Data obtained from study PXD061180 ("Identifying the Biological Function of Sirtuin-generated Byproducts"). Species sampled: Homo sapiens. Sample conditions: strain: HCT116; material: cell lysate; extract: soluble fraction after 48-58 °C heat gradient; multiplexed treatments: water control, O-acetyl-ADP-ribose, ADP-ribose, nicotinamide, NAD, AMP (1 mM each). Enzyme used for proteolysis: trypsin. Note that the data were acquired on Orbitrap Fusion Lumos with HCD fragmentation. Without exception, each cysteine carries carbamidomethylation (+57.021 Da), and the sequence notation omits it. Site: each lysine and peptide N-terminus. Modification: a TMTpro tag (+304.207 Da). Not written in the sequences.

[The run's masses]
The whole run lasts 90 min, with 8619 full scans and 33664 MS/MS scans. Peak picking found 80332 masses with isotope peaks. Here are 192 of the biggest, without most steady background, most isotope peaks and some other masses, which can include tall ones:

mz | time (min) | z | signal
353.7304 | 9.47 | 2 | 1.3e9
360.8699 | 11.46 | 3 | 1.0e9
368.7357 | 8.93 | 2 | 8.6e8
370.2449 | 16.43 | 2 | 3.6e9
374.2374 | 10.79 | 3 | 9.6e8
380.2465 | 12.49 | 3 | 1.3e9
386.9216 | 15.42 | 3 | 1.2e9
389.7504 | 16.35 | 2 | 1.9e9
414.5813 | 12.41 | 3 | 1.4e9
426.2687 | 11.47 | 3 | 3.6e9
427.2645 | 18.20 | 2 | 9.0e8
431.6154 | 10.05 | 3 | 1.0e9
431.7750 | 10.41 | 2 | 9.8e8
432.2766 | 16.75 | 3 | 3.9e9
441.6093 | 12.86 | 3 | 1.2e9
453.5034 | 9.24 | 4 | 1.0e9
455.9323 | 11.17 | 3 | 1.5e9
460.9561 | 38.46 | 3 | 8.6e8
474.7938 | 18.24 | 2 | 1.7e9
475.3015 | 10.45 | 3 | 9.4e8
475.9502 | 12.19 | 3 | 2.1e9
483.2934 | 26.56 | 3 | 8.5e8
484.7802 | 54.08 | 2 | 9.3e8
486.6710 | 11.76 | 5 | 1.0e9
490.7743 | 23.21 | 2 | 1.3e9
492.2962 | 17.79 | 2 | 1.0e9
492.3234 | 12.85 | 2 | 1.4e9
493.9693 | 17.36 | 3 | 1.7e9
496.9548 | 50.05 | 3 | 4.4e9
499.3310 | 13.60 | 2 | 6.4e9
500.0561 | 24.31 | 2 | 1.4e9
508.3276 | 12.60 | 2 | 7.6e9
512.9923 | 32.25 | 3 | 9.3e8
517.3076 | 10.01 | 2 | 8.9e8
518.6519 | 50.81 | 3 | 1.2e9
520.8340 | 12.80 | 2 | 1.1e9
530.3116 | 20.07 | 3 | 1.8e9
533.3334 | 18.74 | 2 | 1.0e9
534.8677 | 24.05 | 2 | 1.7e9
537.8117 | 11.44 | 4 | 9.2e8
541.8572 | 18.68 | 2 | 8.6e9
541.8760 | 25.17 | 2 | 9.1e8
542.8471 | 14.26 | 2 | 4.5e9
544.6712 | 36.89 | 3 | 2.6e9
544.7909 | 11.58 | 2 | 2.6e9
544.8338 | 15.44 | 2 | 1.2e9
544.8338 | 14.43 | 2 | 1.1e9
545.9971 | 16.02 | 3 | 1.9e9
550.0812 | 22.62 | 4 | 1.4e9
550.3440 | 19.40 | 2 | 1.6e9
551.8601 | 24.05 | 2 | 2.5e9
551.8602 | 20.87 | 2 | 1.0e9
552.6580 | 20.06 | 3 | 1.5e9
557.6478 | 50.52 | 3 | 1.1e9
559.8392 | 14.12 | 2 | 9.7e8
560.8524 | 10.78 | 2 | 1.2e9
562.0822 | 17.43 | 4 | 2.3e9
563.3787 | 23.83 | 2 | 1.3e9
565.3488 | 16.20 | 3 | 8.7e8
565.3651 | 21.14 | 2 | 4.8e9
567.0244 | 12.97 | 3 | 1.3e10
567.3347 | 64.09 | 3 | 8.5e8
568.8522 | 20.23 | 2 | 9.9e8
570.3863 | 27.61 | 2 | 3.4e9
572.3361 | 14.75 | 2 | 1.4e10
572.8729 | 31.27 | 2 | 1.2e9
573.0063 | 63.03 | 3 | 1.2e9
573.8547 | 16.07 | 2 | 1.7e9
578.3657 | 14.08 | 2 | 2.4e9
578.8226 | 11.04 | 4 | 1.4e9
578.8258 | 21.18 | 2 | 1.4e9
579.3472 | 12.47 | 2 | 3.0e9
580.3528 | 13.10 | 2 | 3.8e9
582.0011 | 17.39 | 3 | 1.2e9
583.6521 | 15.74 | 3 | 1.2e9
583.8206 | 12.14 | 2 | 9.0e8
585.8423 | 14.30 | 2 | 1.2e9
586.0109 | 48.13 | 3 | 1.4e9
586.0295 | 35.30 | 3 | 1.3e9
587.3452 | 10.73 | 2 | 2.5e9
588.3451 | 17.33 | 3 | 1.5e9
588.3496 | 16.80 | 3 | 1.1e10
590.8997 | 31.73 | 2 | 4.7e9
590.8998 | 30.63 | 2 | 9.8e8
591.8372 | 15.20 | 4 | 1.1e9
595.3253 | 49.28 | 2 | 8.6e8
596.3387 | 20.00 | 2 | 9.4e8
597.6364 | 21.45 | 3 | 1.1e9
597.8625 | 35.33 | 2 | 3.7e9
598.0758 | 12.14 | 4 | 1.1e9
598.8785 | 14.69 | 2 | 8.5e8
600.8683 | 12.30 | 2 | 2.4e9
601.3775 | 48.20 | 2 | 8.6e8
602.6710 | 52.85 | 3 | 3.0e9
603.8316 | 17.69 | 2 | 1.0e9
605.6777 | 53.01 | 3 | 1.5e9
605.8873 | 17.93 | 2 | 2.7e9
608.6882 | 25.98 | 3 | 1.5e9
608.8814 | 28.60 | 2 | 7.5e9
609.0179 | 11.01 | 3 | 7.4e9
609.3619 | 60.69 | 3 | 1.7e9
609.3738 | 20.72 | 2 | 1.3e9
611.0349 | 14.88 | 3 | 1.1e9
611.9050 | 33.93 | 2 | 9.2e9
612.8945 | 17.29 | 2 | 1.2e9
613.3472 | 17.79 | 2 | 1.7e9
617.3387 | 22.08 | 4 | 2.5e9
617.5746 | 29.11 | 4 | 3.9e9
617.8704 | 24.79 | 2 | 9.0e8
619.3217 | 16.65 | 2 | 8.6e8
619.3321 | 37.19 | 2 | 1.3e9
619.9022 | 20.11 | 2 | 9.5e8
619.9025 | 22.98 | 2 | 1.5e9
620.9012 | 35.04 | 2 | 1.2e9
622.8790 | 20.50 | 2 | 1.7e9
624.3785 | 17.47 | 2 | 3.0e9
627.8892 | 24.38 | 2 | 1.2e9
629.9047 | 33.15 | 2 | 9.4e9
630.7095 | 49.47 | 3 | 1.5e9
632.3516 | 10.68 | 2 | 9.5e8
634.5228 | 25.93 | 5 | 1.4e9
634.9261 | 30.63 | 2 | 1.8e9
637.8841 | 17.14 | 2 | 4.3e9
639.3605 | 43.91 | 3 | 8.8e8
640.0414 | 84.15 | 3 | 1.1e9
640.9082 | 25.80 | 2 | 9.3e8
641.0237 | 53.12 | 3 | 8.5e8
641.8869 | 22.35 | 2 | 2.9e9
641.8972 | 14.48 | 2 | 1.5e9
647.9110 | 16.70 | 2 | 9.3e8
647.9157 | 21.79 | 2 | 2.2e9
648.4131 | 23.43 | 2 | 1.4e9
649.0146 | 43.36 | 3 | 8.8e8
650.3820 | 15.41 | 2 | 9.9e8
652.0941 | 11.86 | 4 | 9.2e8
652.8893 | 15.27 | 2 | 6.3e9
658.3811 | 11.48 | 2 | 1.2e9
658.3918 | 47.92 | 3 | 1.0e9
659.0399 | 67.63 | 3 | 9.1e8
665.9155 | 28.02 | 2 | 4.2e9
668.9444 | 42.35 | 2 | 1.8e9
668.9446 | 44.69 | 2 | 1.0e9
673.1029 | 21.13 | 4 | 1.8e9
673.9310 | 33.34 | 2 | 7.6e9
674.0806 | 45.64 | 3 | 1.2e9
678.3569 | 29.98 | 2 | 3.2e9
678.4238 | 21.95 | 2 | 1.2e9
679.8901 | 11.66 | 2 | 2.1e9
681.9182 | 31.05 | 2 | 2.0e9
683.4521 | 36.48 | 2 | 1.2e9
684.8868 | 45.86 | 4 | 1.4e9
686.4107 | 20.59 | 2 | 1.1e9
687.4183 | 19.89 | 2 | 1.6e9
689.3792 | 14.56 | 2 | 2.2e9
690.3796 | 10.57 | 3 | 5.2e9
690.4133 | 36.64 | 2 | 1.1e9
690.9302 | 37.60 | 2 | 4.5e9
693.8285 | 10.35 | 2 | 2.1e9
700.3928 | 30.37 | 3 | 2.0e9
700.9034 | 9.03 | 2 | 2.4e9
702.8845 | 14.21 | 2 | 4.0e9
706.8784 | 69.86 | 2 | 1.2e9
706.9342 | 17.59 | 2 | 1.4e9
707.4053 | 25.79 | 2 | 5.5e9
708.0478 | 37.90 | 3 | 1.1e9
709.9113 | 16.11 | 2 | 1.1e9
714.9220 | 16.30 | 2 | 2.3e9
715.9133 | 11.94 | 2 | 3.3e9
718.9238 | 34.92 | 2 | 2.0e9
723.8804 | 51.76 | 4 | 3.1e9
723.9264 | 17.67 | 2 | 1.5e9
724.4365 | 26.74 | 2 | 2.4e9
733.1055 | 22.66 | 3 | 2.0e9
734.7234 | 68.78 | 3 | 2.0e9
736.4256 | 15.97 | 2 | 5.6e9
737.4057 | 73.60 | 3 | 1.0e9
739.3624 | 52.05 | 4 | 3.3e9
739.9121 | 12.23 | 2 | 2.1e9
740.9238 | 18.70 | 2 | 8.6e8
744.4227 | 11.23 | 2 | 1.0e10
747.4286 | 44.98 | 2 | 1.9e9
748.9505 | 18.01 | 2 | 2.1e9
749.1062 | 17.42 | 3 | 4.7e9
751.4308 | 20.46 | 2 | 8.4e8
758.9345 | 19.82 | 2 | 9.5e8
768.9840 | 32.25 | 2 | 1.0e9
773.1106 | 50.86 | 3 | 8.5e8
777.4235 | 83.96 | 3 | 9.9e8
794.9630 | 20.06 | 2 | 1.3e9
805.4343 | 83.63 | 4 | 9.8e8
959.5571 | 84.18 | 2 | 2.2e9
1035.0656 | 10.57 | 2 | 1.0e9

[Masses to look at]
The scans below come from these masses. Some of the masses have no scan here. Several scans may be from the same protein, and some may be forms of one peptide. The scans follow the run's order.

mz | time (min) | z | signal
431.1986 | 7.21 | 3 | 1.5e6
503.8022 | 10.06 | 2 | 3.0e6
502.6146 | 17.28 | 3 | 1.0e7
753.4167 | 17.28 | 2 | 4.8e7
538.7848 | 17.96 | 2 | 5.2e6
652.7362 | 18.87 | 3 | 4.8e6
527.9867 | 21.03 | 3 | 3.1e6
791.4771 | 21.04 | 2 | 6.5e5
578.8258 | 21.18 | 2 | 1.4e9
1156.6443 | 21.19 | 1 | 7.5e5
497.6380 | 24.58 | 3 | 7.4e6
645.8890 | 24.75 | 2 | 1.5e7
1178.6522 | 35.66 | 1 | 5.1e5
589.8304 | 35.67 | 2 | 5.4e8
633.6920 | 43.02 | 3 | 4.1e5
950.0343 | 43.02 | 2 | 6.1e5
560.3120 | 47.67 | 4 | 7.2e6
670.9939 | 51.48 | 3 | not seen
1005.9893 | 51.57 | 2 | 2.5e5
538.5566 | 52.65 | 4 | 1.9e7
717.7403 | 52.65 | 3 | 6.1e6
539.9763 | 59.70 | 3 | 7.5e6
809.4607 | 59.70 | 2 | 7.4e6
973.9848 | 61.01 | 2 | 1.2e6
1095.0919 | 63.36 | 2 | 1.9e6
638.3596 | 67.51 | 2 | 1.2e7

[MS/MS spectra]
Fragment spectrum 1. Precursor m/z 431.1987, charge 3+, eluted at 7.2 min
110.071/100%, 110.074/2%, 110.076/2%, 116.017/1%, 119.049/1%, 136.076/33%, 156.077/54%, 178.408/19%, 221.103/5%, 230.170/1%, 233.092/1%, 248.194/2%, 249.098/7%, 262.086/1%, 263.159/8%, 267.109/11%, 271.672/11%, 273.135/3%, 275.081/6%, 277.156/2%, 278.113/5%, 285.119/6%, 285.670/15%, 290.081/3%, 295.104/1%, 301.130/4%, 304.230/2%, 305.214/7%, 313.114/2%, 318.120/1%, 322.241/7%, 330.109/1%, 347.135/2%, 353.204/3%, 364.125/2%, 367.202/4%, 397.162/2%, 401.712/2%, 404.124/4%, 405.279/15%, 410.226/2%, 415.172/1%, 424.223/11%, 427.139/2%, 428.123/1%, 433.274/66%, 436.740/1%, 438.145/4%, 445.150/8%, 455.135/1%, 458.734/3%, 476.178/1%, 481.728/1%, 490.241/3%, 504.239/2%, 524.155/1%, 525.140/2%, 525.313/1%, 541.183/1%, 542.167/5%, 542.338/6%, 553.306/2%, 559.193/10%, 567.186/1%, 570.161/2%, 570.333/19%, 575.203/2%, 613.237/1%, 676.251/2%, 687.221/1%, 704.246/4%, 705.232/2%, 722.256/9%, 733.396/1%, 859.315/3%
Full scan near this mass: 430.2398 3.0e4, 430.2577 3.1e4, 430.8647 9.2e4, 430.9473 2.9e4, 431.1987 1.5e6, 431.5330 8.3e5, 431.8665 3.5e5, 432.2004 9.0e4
Interpreted peaks: {"110.07": "imm. H", "433.27": "b1+", "156.08": "y1+", "136.08": "imm. Y", "570.33": "b2+", "405.28": "a1+", "285.67": "b2++", "424.22": "b4++", "267.11": "y2-H2O+", "559.19": "y4+", "722.26": "y5+", "445.15": "y3+", "305.21": "cleaved tag", "285.12": "y2+", "542.34": "a2+", "275.08": "internal NC", "542.17": "y4-NH3+", "278.11": "internal YN", "367.20": "b3++", "301.13": "internal HY", "704.25": "y5-H2O+", "438.15": "internal YNC", "404.12": "internal NCE", "859.32": "y6+", "273.14": "internal HY-CO", "290.08": "internal CE", "277.16": "b2-NH3++", "504.24": "b5++", "427.14": "y3-H2O+", "553.31": "b2-NH3+", "705.23": "y5-NH3+", "575.20": "internal HYNC", "415.17": "internal HYN", "733.40": "b3+", "541.18": "y4-H2O+", "567.19": "internal YNCE", "262.09": "internal CE-CO"}
Likeliest peptide: QHYNCEH 0.99

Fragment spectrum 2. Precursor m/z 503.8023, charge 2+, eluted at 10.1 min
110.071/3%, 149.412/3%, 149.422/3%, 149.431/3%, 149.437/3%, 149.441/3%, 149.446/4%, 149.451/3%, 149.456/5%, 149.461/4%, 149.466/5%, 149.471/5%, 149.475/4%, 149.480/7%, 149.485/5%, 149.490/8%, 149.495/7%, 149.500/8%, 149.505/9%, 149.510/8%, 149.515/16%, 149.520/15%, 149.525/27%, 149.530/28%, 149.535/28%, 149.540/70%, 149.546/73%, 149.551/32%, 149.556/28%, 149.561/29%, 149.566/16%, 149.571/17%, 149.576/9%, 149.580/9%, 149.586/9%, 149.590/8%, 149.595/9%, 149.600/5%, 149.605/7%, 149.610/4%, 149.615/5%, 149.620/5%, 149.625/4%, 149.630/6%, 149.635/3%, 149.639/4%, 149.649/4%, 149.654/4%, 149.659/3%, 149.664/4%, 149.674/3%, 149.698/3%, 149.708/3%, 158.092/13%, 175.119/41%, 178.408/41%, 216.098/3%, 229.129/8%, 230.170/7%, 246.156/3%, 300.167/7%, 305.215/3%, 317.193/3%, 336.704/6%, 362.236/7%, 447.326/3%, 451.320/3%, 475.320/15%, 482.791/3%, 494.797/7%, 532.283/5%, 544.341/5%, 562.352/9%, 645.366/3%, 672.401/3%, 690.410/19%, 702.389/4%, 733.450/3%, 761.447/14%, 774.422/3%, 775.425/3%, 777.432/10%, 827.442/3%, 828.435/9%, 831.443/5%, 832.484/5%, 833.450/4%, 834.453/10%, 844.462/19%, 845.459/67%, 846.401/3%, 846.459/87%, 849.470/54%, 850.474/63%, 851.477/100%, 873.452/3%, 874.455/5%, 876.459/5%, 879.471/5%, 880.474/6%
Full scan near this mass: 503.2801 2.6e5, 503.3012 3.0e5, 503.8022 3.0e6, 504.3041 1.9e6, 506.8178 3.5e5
Interpreted peaks: {"175.12": "y1+", "690.41": "b4+", "475.32": "b2+", "761.45": "b5+", "158.09": "y1-NH3+", "562.35": "b3+", "229.13": "y2-NH3+", "300.17": "y3-NH3+", "362.24": "b1+", "494.80": "p-H2O++", "544.34": "b3-H2O+", "832.48": "b6+", "532.28": "y5+", "305.22": "cleaved tag", "447.33": "a2+", "645.37": "y6+", "246.16": "y2+", "317.19": "y3+", "733.45": "a5+", "672.40": "b4-H2O+"}
Likeliest peptide: GISQAAR 0.90

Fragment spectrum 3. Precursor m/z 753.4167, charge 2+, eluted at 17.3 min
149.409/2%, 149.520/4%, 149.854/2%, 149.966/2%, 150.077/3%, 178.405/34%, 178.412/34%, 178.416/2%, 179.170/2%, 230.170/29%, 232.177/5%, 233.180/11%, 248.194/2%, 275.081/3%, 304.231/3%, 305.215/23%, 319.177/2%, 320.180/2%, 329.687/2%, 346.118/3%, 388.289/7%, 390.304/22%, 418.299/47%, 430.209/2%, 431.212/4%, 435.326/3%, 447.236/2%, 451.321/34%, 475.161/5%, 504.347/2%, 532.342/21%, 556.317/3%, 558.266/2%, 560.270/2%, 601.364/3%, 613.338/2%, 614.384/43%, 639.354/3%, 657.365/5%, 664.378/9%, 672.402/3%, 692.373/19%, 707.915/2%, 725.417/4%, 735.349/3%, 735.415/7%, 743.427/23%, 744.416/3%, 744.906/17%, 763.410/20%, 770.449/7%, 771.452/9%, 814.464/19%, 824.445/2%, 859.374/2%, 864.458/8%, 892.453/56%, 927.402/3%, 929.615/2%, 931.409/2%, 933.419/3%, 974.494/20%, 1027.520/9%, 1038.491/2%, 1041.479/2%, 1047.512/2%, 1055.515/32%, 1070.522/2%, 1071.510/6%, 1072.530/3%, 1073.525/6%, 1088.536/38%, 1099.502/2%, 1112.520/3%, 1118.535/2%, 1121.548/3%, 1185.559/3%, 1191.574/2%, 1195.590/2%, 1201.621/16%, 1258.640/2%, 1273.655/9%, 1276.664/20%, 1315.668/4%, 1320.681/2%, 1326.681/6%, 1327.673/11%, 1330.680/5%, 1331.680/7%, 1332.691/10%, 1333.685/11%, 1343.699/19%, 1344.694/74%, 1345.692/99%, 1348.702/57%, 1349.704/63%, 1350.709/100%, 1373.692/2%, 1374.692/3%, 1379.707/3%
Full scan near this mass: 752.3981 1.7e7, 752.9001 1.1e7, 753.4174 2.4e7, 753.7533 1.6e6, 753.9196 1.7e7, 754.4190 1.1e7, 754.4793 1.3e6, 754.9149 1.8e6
Interpreted peaks: {"892.45": "b5+", "418.30": "b1+", "614.38": "y2+", "1088.54": "y6+", "451.32": "y1+", "1055.52": "b6+", "743.43": "y3+", "305.22": "cleaved tag", "390.30": "a1+", "532.34": "b2+", "763.41": "b4+", "974.49": "y5+", "692.37": "b3+", "814.46": "y4+", "744.91": "p-NH3++", "1027.52": "a6+", "664.38": "a3+", "864.46": "a5+", "735.42": "a4+", "1071.51": "y6-NH3+", "475.16": "internal NCAE", "725.42": "y3-H2O+", "744.42": "p-H2O++", "346.12": "internal NCA", "1038.49": "b6-NH3+", "1070.52": "y6-H2O+", "504.35": "a2+"}
Likeliest peptide: LNCAEYK 0.99

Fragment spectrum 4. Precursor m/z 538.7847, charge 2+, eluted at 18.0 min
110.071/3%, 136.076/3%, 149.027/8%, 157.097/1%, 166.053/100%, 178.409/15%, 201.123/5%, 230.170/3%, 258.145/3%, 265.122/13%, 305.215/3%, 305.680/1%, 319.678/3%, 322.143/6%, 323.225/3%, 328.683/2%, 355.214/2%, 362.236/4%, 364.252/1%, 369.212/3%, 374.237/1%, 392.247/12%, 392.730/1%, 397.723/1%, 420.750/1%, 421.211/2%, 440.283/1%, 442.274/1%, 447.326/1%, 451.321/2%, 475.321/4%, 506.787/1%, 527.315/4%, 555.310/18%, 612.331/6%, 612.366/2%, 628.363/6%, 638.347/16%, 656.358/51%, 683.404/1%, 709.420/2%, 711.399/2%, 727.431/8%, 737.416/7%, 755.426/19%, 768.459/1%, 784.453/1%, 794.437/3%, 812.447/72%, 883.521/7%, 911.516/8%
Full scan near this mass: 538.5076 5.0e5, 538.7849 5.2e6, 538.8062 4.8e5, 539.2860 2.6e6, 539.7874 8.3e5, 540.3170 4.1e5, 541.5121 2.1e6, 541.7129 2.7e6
Interpreted peaks: {"166.05": "y1+", "812.45": "b5+", "656.36": "b3+", "755.43": "b4+", "555.31": "b2+", "638.35": "b3-H2O+", "265.12": "y2+", "392.25": "b1+", "911.52": "b6+", "727.43": "a4+", "883.52": "a6+", "737.42": "b4-H2O+", "628.36": "a3+", "322.14": "y3+", "201.12": "y2-CH4SO+", "527.32": "a2+", "305.22": "cleaved tag", "258.15": "y3-CH4SO+", "794.44": "b5-H2O+", "136.08": "imm. Y", "421.21": "y4+", "506.79": "p-CH4SO++", "157.10": "internal VG", "364.25": "a1+", "784.45": "a5+"}
Likeliest peptide: SYTVGVM[Oxidation] 0.99

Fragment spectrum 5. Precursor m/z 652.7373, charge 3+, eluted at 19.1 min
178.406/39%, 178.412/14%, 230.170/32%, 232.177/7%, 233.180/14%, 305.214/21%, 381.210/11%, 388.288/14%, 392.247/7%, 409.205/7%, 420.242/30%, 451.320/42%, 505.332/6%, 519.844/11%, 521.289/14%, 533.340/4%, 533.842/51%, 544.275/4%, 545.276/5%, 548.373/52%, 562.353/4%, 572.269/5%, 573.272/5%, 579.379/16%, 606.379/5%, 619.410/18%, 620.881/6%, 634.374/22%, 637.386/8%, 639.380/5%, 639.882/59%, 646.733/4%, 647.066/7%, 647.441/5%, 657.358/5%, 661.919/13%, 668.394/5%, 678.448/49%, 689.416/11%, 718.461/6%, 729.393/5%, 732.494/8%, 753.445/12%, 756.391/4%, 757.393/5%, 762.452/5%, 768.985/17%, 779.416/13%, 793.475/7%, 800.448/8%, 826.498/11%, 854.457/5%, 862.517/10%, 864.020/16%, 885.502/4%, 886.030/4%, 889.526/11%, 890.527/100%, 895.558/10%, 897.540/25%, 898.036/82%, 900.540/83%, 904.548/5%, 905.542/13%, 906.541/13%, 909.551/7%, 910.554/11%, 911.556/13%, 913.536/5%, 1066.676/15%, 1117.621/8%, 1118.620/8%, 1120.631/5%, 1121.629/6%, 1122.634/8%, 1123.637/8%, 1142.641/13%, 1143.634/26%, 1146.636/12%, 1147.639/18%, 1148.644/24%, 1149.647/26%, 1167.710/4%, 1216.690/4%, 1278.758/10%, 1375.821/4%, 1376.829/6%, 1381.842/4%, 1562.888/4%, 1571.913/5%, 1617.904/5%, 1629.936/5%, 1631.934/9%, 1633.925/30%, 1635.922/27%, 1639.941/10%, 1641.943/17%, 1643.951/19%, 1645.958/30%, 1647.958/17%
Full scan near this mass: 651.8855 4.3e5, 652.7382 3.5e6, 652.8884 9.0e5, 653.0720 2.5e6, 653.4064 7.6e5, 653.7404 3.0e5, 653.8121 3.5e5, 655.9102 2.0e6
Interpreted peaks: {"890.53": "y5+", "639.88": "b6++", "533.84": "b4++", "678.45": "y3+", "451.32": "y1+", "420.24": "b1+", "634.37": "b3+", "305.21": "cleaved tag", "768.99": "y8++", "579.38": "y2+", "1066.68": "b4+", "521.29": "b2+", "661.92": "y6++", "753.45": "b8++", "689.42": "b7++", "1278.76": "b6+", "392.25": "a1+", "647.07": "p-NH3+++", "793.48": "y4+", "718.46": "y7++", "606.38": "a3+", "647.44": "internal TIK", "562.35": "y2-NH3+", "646.73": "p-H2O+++"}
Likeliest peptide: DTIKPDVQK 0.99

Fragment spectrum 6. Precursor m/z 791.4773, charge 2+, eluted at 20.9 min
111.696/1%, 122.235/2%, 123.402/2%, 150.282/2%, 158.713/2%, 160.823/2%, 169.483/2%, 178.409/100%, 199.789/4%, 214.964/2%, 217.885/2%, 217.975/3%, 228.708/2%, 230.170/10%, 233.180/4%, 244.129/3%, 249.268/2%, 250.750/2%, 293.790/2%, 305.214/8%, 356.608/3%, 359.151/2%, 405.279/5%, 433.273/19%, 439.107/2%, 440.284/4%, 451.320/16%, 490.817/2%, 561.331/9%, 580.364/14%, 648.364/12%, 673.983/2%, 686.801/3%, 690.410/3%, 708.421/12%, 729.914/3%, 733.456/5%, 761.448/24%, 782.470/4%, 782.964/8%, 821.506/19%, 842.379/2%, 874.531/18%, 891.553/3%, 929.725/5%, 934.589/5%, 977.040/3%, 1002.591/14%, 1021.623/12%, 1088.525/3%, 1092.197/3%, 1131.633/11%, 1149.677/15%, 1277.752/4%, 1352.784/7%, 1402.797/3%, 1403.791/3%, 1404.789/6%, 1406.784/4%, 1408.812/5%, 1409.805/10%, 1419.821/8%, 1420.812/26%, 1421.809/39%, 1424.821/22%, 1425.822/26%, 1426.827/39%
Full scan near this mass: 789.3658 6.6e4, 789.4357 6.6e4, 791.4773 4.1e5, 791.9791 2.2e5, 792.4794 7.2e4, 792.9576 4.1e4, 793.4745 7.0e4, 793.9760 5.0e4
Interpreted peaks: {"761.45": "b4+", "821.51": "y4+", "433.27": "b1+", "874.53": "b5+", "451.32": "y1+", "1149.68": "y7+", "1002.59": "b6+", "580.36": "y2+", "648.36": "b3+", "708.42": "y3+", "1021.62": "y6+", "1131.63": "b7+", "561.33": "b2+", "782.96": "p-NH3++", "305.21": "cleaved tag", "405.28": "a1+", "934.59": "y5+", "733.46": "a4+", "782.47": "p-H2O++", "690.41": "y3-H2O+"}
Likeliest peptide: QQSLLQEK 0.99

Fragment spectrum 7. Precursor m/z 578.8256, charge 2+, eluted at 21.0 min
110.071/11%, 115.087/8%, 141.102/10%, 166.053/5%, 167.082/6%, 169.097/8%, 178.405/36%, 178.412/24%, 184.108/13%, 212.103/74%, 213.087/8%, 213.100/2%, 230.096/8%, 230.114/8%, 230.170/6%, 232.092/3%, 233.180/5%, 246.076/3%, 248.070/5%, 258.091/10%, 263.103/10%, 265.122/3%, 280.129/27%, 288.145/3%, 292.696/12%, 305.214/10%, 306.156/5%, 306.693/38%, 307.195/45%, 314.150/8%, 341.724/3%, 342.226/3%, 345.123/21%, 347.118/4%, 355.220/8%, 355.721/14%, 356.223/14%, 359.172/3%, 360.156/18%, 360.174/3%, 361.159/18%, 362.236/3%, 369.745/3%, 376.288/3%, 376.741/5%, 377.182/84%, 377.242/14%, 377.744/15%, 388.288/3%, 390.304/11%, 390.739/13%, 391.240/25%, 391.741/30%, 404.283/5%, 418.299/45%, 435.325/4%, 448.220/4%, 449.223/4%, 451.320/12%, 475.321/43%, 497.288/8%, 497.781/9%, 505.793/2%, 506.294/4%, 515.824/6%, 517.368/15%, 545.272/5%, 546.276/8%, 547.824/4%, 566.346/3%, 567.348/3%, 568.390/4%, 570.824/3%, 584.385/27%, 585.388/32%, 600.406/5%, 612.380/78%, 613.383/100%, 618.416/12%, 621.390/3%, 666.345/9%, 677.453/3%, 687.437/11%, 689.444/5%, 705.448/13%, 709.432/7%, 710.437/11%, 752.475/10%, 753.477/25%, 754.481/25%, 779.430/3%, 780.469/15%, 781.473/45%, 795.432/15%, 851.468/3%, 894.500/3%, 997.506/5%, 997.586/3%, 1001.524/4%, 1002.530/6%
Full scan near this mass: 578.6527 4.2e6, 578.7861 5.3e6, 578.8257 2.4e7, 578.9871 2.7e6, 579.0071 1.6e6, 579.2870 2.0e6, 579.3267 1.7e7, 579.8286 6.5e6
Interpreted peaks: {"377.18": "y3+", "612.38": "b3+", "418.30": "b1+", "475.32": "b2+", "280.13": "y2+", "584.39": "a3+", "360.16": "y3-NH3+", "780.47": "b5+", "390.74": "b5++", "110.07": "imm. H", "390.30": "a1+", "263.10": "y2-NH3+", "305.21": "cleaved tag", "752.48": "a5+", "355.22": "b4++", "709.43": "b4+", "545.27": "y5+", "306.16": "internal HPA", "448.22": "y4+", "359.17": "y3-H2O+"}
Likeliest peptide: IGHPAPNF 0.99

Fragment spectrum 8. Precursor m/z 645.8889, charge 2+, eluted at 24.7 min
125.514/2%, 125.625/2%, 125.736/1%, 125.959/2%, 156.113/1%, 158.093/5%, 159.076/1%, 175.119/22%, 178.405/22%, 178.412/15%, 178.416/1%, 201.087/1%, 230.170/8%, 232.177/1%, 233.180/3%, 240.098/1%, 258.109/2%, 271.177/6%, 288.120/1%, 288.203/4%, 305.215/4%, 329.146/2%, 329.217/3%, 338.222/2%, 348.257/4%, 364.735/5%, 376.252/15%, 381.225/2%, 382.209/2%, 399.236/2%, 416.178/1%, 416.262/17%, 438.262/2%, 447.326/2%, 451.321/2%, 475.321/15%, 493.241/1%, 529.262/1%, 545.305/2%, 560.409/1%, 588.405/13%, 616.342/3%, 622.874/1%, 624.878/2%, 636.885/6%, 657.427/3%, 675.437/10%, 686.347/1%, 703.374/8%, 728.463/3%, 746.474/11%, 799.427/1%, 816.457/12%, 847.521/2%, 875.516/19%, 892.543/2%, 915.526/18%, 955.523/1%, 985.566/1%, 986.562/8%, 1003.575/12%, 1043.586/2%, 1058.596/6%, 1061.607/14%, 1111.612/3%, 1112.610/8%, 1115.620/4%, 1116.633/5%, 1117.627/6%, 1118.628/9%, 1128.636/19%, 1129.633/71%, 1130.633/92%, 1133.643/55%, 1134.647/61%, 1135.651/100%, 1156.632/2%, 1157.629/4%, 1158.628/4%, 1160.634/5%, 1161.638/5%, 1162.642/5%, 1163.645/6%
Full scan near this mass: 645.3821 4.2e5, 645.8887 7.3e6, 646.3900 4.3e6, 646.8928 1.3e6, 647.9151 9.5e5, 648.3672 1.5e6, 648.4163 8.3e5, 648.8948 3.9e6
Interpreted peaks: {"175.12": "y1+", "875.52": "b6+", "915.53": "y8+", "416.26": "y3+", "376.25": "b1+", "475.32": "b2+", "588.41": "b3+", "816.46": "y7+", "1003.58": "b7+", "746.47": "b5+", "675.44": "b4+", "703.37": "y6+", "636.89": "p-H2O++", "271.18": "y2-NH3+", "158.09": "y1-NH3+", "348.26": "a1+", "305.22": "cleaved tag", "288.20": "y2+", "657.43": "b4-H2O+", "616.34": "y5+", "728.46": "b5-H2O+", "399.24": "y3-NH3+", "447.33": "a2+", "847.52": "a6+", "545.31": "y4+", "329.15": "internal AEQ", "416.18": "internal SAEQ", "686.35": "y6-NH3+", "288.12": "internal SAE", "799.43": "y7-NH3+", "985.57": "b7-H2O+", "560.41": "a3+"}
Likeliest peptide: AVLSAEQLR 0.99

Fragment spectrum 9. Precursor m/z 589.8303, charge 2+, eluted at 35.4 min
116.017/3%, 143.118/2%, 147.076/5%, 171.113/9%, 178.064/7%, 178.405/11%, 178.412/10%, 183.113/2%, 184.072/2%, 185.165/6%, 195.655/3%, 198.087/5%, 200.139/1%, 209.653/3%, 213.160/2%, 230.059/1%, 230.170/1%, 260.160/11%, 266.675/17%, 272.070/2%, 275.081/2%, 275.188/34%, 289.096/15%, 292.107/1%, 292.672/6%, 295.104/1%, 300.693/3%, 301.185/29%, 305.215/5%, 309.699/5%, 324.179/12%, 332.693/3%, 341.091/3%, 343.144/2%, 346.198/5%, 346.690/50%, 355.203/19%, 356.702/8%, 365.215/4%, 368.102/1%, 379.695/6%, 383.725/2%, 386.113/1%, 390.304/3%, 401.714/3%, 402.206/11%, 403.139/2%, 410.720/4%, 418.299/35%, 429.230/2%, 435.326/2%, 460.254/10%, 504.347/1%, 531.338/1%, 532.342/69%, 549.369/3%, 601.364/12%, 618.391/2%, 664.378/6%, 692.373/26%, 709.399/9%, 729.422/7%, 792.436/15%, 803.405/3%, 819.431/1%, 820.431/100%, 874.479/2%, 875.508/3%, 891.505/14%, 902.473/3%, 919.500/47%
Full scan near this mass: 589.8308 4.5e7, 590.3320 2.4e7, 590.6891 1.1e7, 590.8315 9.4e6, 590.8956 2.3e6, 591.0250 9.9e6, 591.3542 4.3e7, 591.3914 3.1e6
Interpreted peaks: {"820.43": "b4+", "532.34": "b2+", "919.50": "b5+", "418.30": "b1+", "692.37": "b3+", "792.44": "a4+", "289.10": "internal CQ", "891.51": "a5+", "260.16": "y3+", "171.11": "internal IG", "664.38": "a3+", "185.17": "internal VI-CO", "147.08": "y2+", "305.22": "cleaved tag", "803.41": "b4-NH3+", "902.47": "b5-NH3+", "390.30": "a1+", "213.16": "internal VI", "275.08": "internal NC", "403.14": "internal NCQ", "143.12": "internal IG-CO", "504.35": "a2+"}
Likeliest peptide: LNCQVIGA 0.99

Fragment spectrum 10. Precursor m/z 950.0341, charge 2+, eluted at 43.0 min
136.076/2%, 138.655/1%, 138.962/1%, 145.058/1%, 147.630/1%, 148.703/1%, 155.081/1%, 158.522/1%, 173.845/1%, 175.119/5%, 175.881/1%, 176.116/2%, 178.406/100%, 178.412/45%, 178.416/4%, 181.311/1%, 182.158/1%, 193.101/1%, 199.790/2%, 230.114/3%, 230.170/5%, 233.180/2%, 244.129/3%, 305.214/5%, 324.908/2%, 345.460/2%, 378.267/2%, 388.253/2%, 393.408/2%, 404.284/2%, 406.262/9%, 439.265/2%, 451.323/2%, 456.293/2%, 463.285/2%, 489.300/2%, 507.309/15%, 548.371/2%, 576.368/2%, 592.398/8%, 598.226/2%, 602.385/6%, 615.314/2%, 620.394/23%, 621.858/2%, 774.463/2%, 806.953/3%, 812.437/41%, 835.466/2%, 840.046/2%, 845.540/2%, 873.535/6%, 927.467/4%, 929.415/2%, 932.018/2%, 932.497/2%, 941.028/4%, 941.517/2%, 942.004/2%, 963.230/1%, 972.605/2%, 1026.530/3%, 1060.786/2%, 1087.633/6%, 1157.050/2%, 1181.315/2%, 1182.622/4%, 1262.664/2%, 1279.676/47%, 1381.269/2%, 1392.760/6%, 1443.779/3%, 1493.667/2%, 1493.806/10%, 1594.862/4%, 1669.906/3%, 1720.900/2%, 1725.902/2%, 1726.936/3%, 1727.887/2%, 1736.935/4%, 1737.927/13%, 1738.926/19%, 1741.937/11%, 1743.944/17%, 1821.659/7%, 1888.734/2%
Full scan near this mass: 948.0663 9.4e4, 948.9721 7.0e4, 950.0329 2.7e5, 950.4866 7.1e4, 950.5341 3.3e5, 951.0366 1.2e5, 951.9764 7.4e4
Interpreted peaks: {"1279.68": "y13+", "812.44": "y8+", "620.39": "b3+", "507.31": "b2+", "1493.81": "y15+", "406.26": "b1+", "592.40": "a3+", "1087.63": "b8+", "1392.76": "y14+", "602.39": "b3-H2O+", "873.54": "b6+", "175.12": "y1+", "305.21": "cleaved tag", "941.03": "p-H2O++", "927.47": "y9+", "1182.62": "y12+", "1026.53": "y10+", "1443.78": "b12+", "972.61": "b7+", "489.30": "b2-H2O+", "378.27": "a1+", "845.54": "a6+", "456.29": "y4+", "941.52": "p-NH3++", "774.46": "b5+", "439.27": "y4-NH3+", "155.08": "internal PG"}
Likeliest peptide: TTLPGVVN[Deamidated]GANNPAIR 0.99

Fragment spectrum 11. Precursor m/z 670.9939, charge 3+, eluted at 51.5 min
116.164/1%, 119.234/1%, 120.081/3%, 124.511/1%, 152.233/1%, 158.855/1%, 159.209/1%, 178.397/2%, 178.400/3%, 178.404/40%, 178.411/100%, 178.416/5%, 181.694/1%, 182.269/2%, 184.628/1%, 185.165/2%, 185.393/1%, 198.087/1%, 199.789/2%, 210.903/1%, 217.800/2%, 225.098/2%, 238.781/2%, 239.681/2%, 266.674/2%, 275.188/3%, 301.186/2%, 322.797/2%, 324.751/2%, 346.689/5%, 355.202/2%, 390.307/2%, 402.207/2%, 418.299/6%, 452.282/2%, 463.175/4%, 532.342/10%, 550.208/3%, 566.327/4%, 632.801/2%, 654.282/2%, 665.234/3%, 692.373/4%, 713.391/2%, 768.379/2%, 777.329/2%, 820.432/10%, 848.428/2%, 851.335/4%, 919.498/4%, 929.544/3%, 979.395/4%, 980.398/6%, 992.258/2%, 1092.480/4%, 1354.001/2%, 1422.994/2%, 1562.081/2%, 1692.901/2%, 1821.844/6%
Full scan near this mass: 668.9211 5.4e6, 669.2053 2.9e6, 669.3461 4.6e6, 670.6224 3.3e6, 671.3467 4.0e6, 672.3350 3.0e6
Relative to scan 9, the neutral mass is about 832.31 Da heavier. Recurring here: that scan's b1+, b2+, b3+, b4+ and b5+. Shifted by that mass: scan 9's y2+ to 979.40 (y9+ here), y3+ to 1092.48 (y10+ here).
Interpreted peaks: {"820.43": "b4+", "532.34": "b2+", "418.30": "b1+", "919.50": "b5+", "851.34": "y7+", "979.40": "y9+", "463.18": "y3+", "1092.48": "y10+", "692.37": "b3+", "120.08": "imm. F", "665.23": "y5+", "550.21": "y4+", "390.31": "a1+"}
Likeliest peptide: LNCQVIGASVDSHFC 0.99

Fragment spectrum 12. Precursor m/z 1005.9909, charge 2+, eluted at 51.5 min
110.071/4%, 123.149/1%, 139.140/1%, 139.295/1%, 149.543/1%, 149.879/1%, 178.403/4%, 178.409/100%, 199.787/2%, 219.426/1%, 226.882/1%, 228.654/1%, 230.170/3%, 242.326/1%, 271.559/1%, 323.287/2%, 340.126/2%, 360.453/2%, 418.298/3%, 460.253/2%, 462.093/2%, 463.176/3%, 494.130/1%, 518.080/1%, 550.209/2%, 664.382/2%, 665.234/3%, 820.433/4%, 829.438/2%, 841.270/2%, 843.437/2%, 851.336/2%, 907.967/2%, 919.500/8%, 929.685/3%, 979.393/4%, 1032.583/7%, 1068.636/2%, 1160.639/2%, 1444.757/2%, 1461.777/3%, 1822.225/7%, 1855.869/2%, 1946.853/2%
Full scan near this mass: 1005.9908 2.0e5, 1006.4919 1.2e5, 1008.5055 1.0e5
Same neutral mass as scan 11, in a different charge state and at about the same time. The peaks in common include that scan's b1+, b4+, b5+, y3+, y4+, y5+, y7+ and y9+.
Interpreted peaks: {"919.50": "b5+", "1032.58": "b6+", "110.07": "imm. H", "979.39": "y9+", "820.43": "b4+", "665.23": "y5+", "463.18": "y3+", "418.30": "b1+", "1461.78": "b11+", "340.13": "internal DSH", "907.97": "b14-H2O++", "1444.76": "b11-NH3+", "1160.64": "b8+", "851.34": "y7+", "550.21": "y4+", "843.44": "b13++", "664.38": "a3+"}
Likeliest peptide: LNCQVIGASVDSHFC 0.99

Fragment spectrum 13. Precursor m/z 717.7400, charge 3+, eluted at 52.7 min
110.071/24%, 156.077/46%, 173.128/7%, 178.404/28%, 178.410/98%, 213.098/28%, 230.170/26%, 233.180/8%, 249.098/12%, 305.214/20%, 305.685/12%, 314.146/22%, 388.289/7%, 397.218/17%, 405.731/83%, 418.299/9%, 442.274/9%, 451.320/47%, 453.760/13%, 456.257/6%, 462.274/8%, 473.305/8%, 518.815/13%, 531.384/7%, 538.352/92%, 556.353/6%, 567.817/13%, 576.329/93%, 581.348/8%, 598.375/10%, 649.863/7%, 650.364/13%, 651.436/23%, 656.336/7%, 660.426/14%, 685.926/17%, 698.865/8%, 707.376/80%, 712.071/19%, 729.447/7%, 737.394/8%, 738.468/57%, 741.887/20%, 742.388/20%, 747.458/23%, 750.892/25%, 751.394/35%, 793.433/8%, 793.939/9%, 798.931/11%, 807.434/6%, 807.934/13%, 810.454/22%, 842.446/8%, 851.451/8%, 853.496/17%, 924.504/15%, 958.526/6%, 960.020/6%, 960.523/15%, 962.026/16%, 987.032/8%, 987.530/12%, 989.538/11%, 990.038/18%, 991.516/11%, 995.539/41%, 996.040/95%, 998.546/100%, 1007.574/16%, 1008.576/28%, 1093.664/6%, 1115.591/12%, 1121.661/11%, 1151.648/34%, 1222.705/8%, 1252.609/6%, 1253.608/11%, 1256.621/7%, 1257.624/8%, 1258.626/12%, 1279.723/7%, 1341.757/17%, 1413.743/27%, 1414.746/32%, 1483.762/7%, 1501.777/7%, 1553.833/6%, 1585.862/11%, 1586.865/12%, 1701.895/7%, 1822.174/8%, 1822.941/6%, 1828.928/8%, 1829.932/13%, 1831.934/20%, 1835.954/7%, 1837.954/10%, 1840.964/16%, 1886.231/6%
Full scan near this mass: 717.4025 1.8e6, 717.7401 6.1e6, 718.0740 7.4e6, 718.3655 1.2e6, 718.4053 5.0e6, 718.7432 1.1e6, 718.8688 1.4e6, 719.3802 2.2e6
Interpreted peaks: {"576.33": "b7++", "538.35": "y2+", "405.73": "b4++", "707.38": "b9++", "738.47": "y4+", "451.32": "y1+", "751.39": "b10++ isotope", "1151.65": "b7+", "1414.75": "b9+ isotope", "1413.74": "b9+", "750.89": "b10++", "110.07": "imm. H", "651.44": "y3+", "810.45": "b4+", "305.21": "cleaved tag", "742.39": "b10-H2O++ isotope", "741.89": "b10-H2O++", "712.07": "p-NH3+++", "1341.76": "y9+", "853.50": "y5+", "397.22": "b4-NH3++", "518.82": "b6++", "567.82": "b7-NH3++", "453.76": "b5-NH3++", "1115.59": "y7+", "598.38": "b2+", "442.27": "b1+", "581.35": "b2-NH3+", "793.43": "b4-NH3+", "462.27": "b5++", "698.87": "b9-NH3++", "649.86": "b8++", "1483.76": "b10-NH3+", "1553.83": "y11+", "807.43": "b11++"}
Likeliest peptide: HRPDLLDFDSLSK 0.99

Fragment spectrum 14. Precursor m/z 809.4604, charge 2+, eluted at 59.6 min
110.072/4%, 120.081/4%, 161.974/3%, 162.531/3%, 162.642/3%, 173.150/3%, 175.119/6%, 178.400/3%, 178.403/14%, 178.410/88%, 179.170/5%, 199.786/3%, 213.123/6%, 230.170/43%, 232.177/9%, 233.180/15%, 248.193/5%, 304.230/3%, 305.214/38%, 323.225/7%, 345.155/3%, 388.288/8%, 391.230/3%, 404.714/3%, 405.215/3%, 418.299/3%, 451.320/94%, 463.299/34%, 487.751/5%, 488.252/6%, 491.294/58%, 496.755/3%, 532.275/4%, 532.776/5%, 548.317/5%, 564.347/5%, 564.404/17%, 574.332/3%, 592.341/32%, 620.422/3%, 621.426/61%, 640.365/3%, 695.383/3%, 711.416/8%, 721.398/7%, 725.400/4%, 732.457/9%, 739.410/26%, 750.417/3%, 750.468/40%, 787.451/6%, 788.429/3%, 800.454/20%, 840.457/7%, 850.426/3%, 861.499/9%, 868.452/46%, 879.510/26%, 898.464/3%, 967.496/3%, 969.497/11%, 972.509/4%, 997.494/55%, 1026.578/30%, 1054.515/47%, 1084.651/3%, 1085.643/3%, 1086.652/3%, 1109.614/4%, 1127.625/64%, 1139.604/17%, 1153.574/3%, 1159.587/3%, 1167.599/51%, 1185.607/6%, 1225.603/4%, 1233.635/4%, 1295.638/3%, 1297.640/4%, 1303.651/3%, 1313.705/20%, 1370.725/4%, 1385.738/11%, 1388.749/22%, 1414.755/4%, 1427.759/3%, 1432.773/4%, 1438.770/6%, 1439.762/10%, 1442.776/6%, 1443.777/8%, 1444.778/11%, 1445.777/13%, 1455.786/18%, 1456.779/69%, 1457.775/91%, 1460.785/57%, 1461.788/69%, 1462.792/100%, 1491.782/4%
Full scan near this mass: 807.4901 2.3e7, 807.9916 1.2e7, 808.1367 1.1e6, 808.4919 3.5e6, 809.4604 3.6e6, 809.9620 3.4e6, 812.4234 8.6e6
Interpreted peaks: {"451.32": "y1+", "1127.63": "y7+", "621.43": "y3+", "491.29": "b1+", "997.49": "b5+", "1167.60": "b7+", "1054.52": "b6+", "868.45": "b4+", "750.47": "y4+", "305.21": "cleaved tag", "463.30": "a1+", "592.34": "b2+", "1026.58": "y6+", "879.51": "y5+", "739.41": "b3+", "800.45": "p-H2O++", "564.40": "y2+", "1139.60": "a7+", "969.50": "a5+", "861.50": "y5-H2O+", "732.46": "y4-H2O+", "711.42": "a3+", "840.46": "a4+", "721.40": "b3-H2O+", "564.35": "a2+", "120.08": "imm. F", "1109.61": "y7-H2O+", "574.33": "b2-H2O+"}
Likeliest peptide: WTFEEGIK 0.99

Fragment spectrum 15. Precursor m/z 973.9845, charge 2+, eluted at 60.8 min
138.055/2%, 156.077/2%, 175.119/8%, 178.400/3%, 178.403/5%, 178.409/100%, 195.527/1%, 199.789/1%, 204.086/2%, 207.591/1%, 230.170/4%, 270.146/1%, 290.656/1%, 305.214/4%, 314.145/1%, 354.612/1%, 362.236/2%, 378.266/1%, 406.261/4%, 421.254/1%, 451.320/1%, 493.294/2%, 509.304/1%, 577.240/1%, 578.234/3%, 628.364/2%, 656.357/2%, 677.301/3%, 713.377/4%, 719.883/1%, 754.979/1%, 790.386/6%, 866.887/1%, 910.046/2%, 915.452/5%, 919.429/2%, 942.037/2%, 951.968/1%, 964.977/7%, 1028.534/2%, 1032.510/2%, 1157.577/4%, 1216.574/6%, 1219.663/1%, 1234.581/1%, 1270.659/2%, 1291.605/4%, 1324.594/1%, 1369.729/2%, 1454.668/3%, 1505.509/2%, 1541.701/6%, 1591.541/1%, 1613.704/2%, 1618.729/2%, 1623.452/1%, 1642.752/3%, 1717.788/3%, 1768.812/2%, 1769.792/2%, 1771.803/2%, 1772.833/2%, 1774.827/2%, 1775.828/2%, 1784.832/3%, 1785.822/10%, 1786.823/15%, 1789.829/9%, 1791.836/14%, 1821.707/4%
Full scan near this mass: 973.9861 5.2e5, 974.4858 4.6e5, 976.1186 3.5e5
Interpreted peaks: {"175.12": "y1+", "964.98": "p-H2O++", "1216.57": "y10-H2O+", "790.39": "y7+", "1541.70": "y13+", "915.45": "b5+", "1291.61": "y11+", "1157.58": "b7+", "406.26": "b1+", "713.38": "b4+", "305.21": "cleaved tag", "578.23": "y5+", "677.30": "y6+", "1454.67": "y12+", "1270.66": "b8+", "1772.83": "b13+", "919.43": "y8+", "1369.73": "b9+", "1032.51": "y9+", "656.36": "b3+", "1028.53": "b6+", "628.36": "a3+", "493.29": "b2+", "1234.58": "y10+", "378.27": "a1+"}
Likeliest peptide: TSYGW[Oxidation]IEIVGCADR 0.90

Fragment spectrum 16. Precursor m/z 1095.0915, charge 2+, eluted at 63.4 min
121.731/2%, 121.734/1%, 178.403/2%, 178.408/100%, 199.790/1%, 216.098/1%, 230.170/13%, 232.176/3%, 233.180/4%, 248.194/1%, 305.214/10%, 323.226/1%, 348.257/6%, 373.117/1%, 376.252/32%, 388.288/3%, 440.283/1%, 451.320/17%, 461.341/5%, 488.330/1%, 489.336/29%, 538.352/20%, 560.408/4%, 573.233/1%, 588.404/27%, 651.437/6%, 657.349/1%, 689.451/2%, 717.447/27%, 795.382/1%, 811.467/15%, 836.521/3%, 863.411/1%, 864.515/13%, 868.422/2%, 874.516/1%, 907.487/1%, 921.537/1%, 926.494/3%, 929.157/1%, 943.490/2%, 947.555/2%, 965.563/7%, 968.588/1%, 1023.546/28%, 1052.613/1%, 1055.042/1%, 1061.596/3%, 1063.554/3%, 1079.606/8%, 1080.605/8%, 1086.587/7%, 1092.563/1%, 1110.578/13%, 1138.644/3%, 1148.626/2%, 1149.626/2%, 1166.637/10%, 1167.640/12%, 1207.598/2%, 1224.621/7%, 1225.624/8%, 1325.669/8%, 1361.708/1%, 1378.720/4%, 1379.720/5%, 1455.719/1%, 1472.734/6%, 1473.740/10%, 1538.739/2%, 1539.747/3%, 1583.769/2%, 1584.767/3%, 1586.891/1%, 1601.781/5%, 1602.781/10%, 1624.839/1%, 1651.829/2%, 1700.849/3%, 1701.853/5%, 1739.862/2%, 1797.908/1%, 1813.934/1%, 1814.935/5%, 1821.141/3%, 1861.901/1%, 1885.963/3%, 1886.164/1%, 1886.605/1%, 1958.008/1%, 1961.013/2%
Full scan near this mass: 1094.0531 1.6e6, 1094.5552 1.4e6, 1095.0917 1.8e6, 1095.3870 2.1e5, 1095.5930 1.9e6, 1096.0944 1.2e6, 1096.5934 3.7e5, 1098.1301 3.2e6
Interpreted peaks: {"376.25": "b1+", "489.34": "b2+", "1023.55": "y6+", "717.45": "b4+", "588.40": "b3+", "538.35": "y2+", "451.32": "y1+", "811.47": "y4+", "1110.58": "y7+", "864.52": "b5+", "1167.64": "b8+ isotope", "1166.64": "b8+", "305.21": "cleaved tag", "1473.74": "y10+ isotope", "1325.67": "y9+", "1080.61": "b7+ isotope", "1225.62": "y8+ isotope", "1079.61": "b7+", "965.56": "b6+", "1086.59": "p-NH3++", "1224.62": "y8+", "348.26": "a1+", "1472.73": "y10+", "651.44": "y3+", "1701.85": "y12+ isotope", "1379.72": "b10+ isotope", "1601.78": "y11+", "461.34": "a2+", "1378.72": "b10+", "560.41": "a3+", "1584.77": "y11-NH3+", "926.49": "y5+", "1700.85": "y12+", "1138.64": "a8+", "836.52": "a5+", "1539.75": "b11+ isotope", "1061.60": "b7-H2O+", "1149.63": "b8-H2O+ isotope", "1148.63": "b8-H2O+", "1651.83": "b12+", "689.45": "a4+", "947.56": "b6-H2O+", "1207.60": "y8-NH3+", "1538.74": "b11+", "1583.77": "y11-H2O+", "1455.72": "y10-NH3+", "573.23": "internal PDCLS", "373.12": "internal PDC", "1092.56": "y7-H2O+", "1813.93": "y13+", "216.10": "internal TN"}
Likeliest peptide: ALVEFTNSPDCLSK 0.99

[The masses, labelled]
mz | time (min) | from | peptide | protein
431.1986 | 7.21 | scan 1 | QHYNCEH | SERPINH1
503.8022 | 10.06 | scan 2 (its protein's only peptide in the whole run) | GISQAAR | DAGLB (rests on one peptide)
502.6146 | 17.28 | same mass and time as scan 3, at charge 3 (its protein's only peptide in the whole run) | LNCAEYK | CXorf38 (rests on one peptide)
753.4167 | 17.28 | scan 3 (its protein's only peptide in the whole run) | LNCAEYK | CXorf38 (rests on one peptide)
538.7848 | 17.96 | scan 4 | SYTVGVM[Oxidation] | SERPINH1
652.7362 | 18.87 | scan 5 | DTIKPDVQK | PRDX1
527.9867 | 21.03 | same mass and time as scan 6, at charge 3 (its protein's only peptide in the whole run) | QQSLLQEK | ERICH1 (rests on one peptide)
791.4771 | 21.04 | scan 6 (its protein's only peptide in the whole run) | QQSLLQEK | ERICH1 (rests on one peptide)
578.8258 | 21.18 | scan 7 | IGHPAPNF | PRDX1
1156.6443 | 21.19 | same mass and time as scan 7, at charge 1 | IGHPAPNF | PRDX1
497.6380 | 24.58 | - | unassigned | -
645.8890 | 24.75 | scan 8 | AVLSAEQLR | SERPINH1
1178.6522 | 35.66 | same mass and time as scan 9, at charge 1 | LNCQVIGA | PRDX1
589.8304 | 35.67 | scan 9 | LNCQVIGA | PRDX1
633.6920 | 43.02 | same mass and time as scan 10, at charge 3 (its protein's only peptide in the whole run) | TTLPGVVN[Deamidated]GANNPAIR | SMPDL3B (rests on one peptide)
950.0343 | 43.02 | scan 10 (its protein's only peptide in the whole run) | TTLPGVVN[Deamidated]GANNPAIR | SMPDL3B (rests on one peptide)
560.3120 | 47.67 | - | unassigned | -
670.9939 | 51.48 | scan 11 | LNCQVIGASVDSHFC | PRDX1
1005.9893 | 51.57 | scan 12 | LNCQVIGASVDSHFC | PRDX1
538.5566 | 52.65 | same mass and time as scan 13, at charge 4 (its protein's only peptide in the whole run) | HRPDLLDFDSLSK | MICALL1 (rests on one peptide)
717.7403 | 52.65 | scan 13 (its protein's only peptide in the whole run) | HRPDLLDFDSLSK | MICALL1 (rests on one peptide)
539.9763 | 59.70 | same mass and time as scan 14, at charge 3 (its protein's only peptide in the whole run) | WTFEEGIK | PRPF39 (rests on one peptide)
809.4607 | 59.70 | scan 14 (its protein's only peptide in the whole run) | WTFEEGIK | PRPF39 (rests on one peptide)
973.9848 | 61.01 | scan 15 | TSYGW[Oxidation]IEIVGCADR | GARS1
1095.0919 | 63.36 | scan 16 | ALVEFTNSPDCLSK | XPO7
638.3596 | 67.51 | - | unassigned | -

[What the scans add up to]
- Scans 1, 4 and 8: 3 peptides of Serpin H1 (SERPINH1, P50454). These scans cover residues 95-103, 152-158 and 229-235 of its 418 residues.
- Scans 5, 7, 9, 11 and 12: 4 peptides of Peroxiredoxin-1 (PRDX1, Q06830). These scans cover residues 8-15, 69-83 and 182-190 of its 199 residues.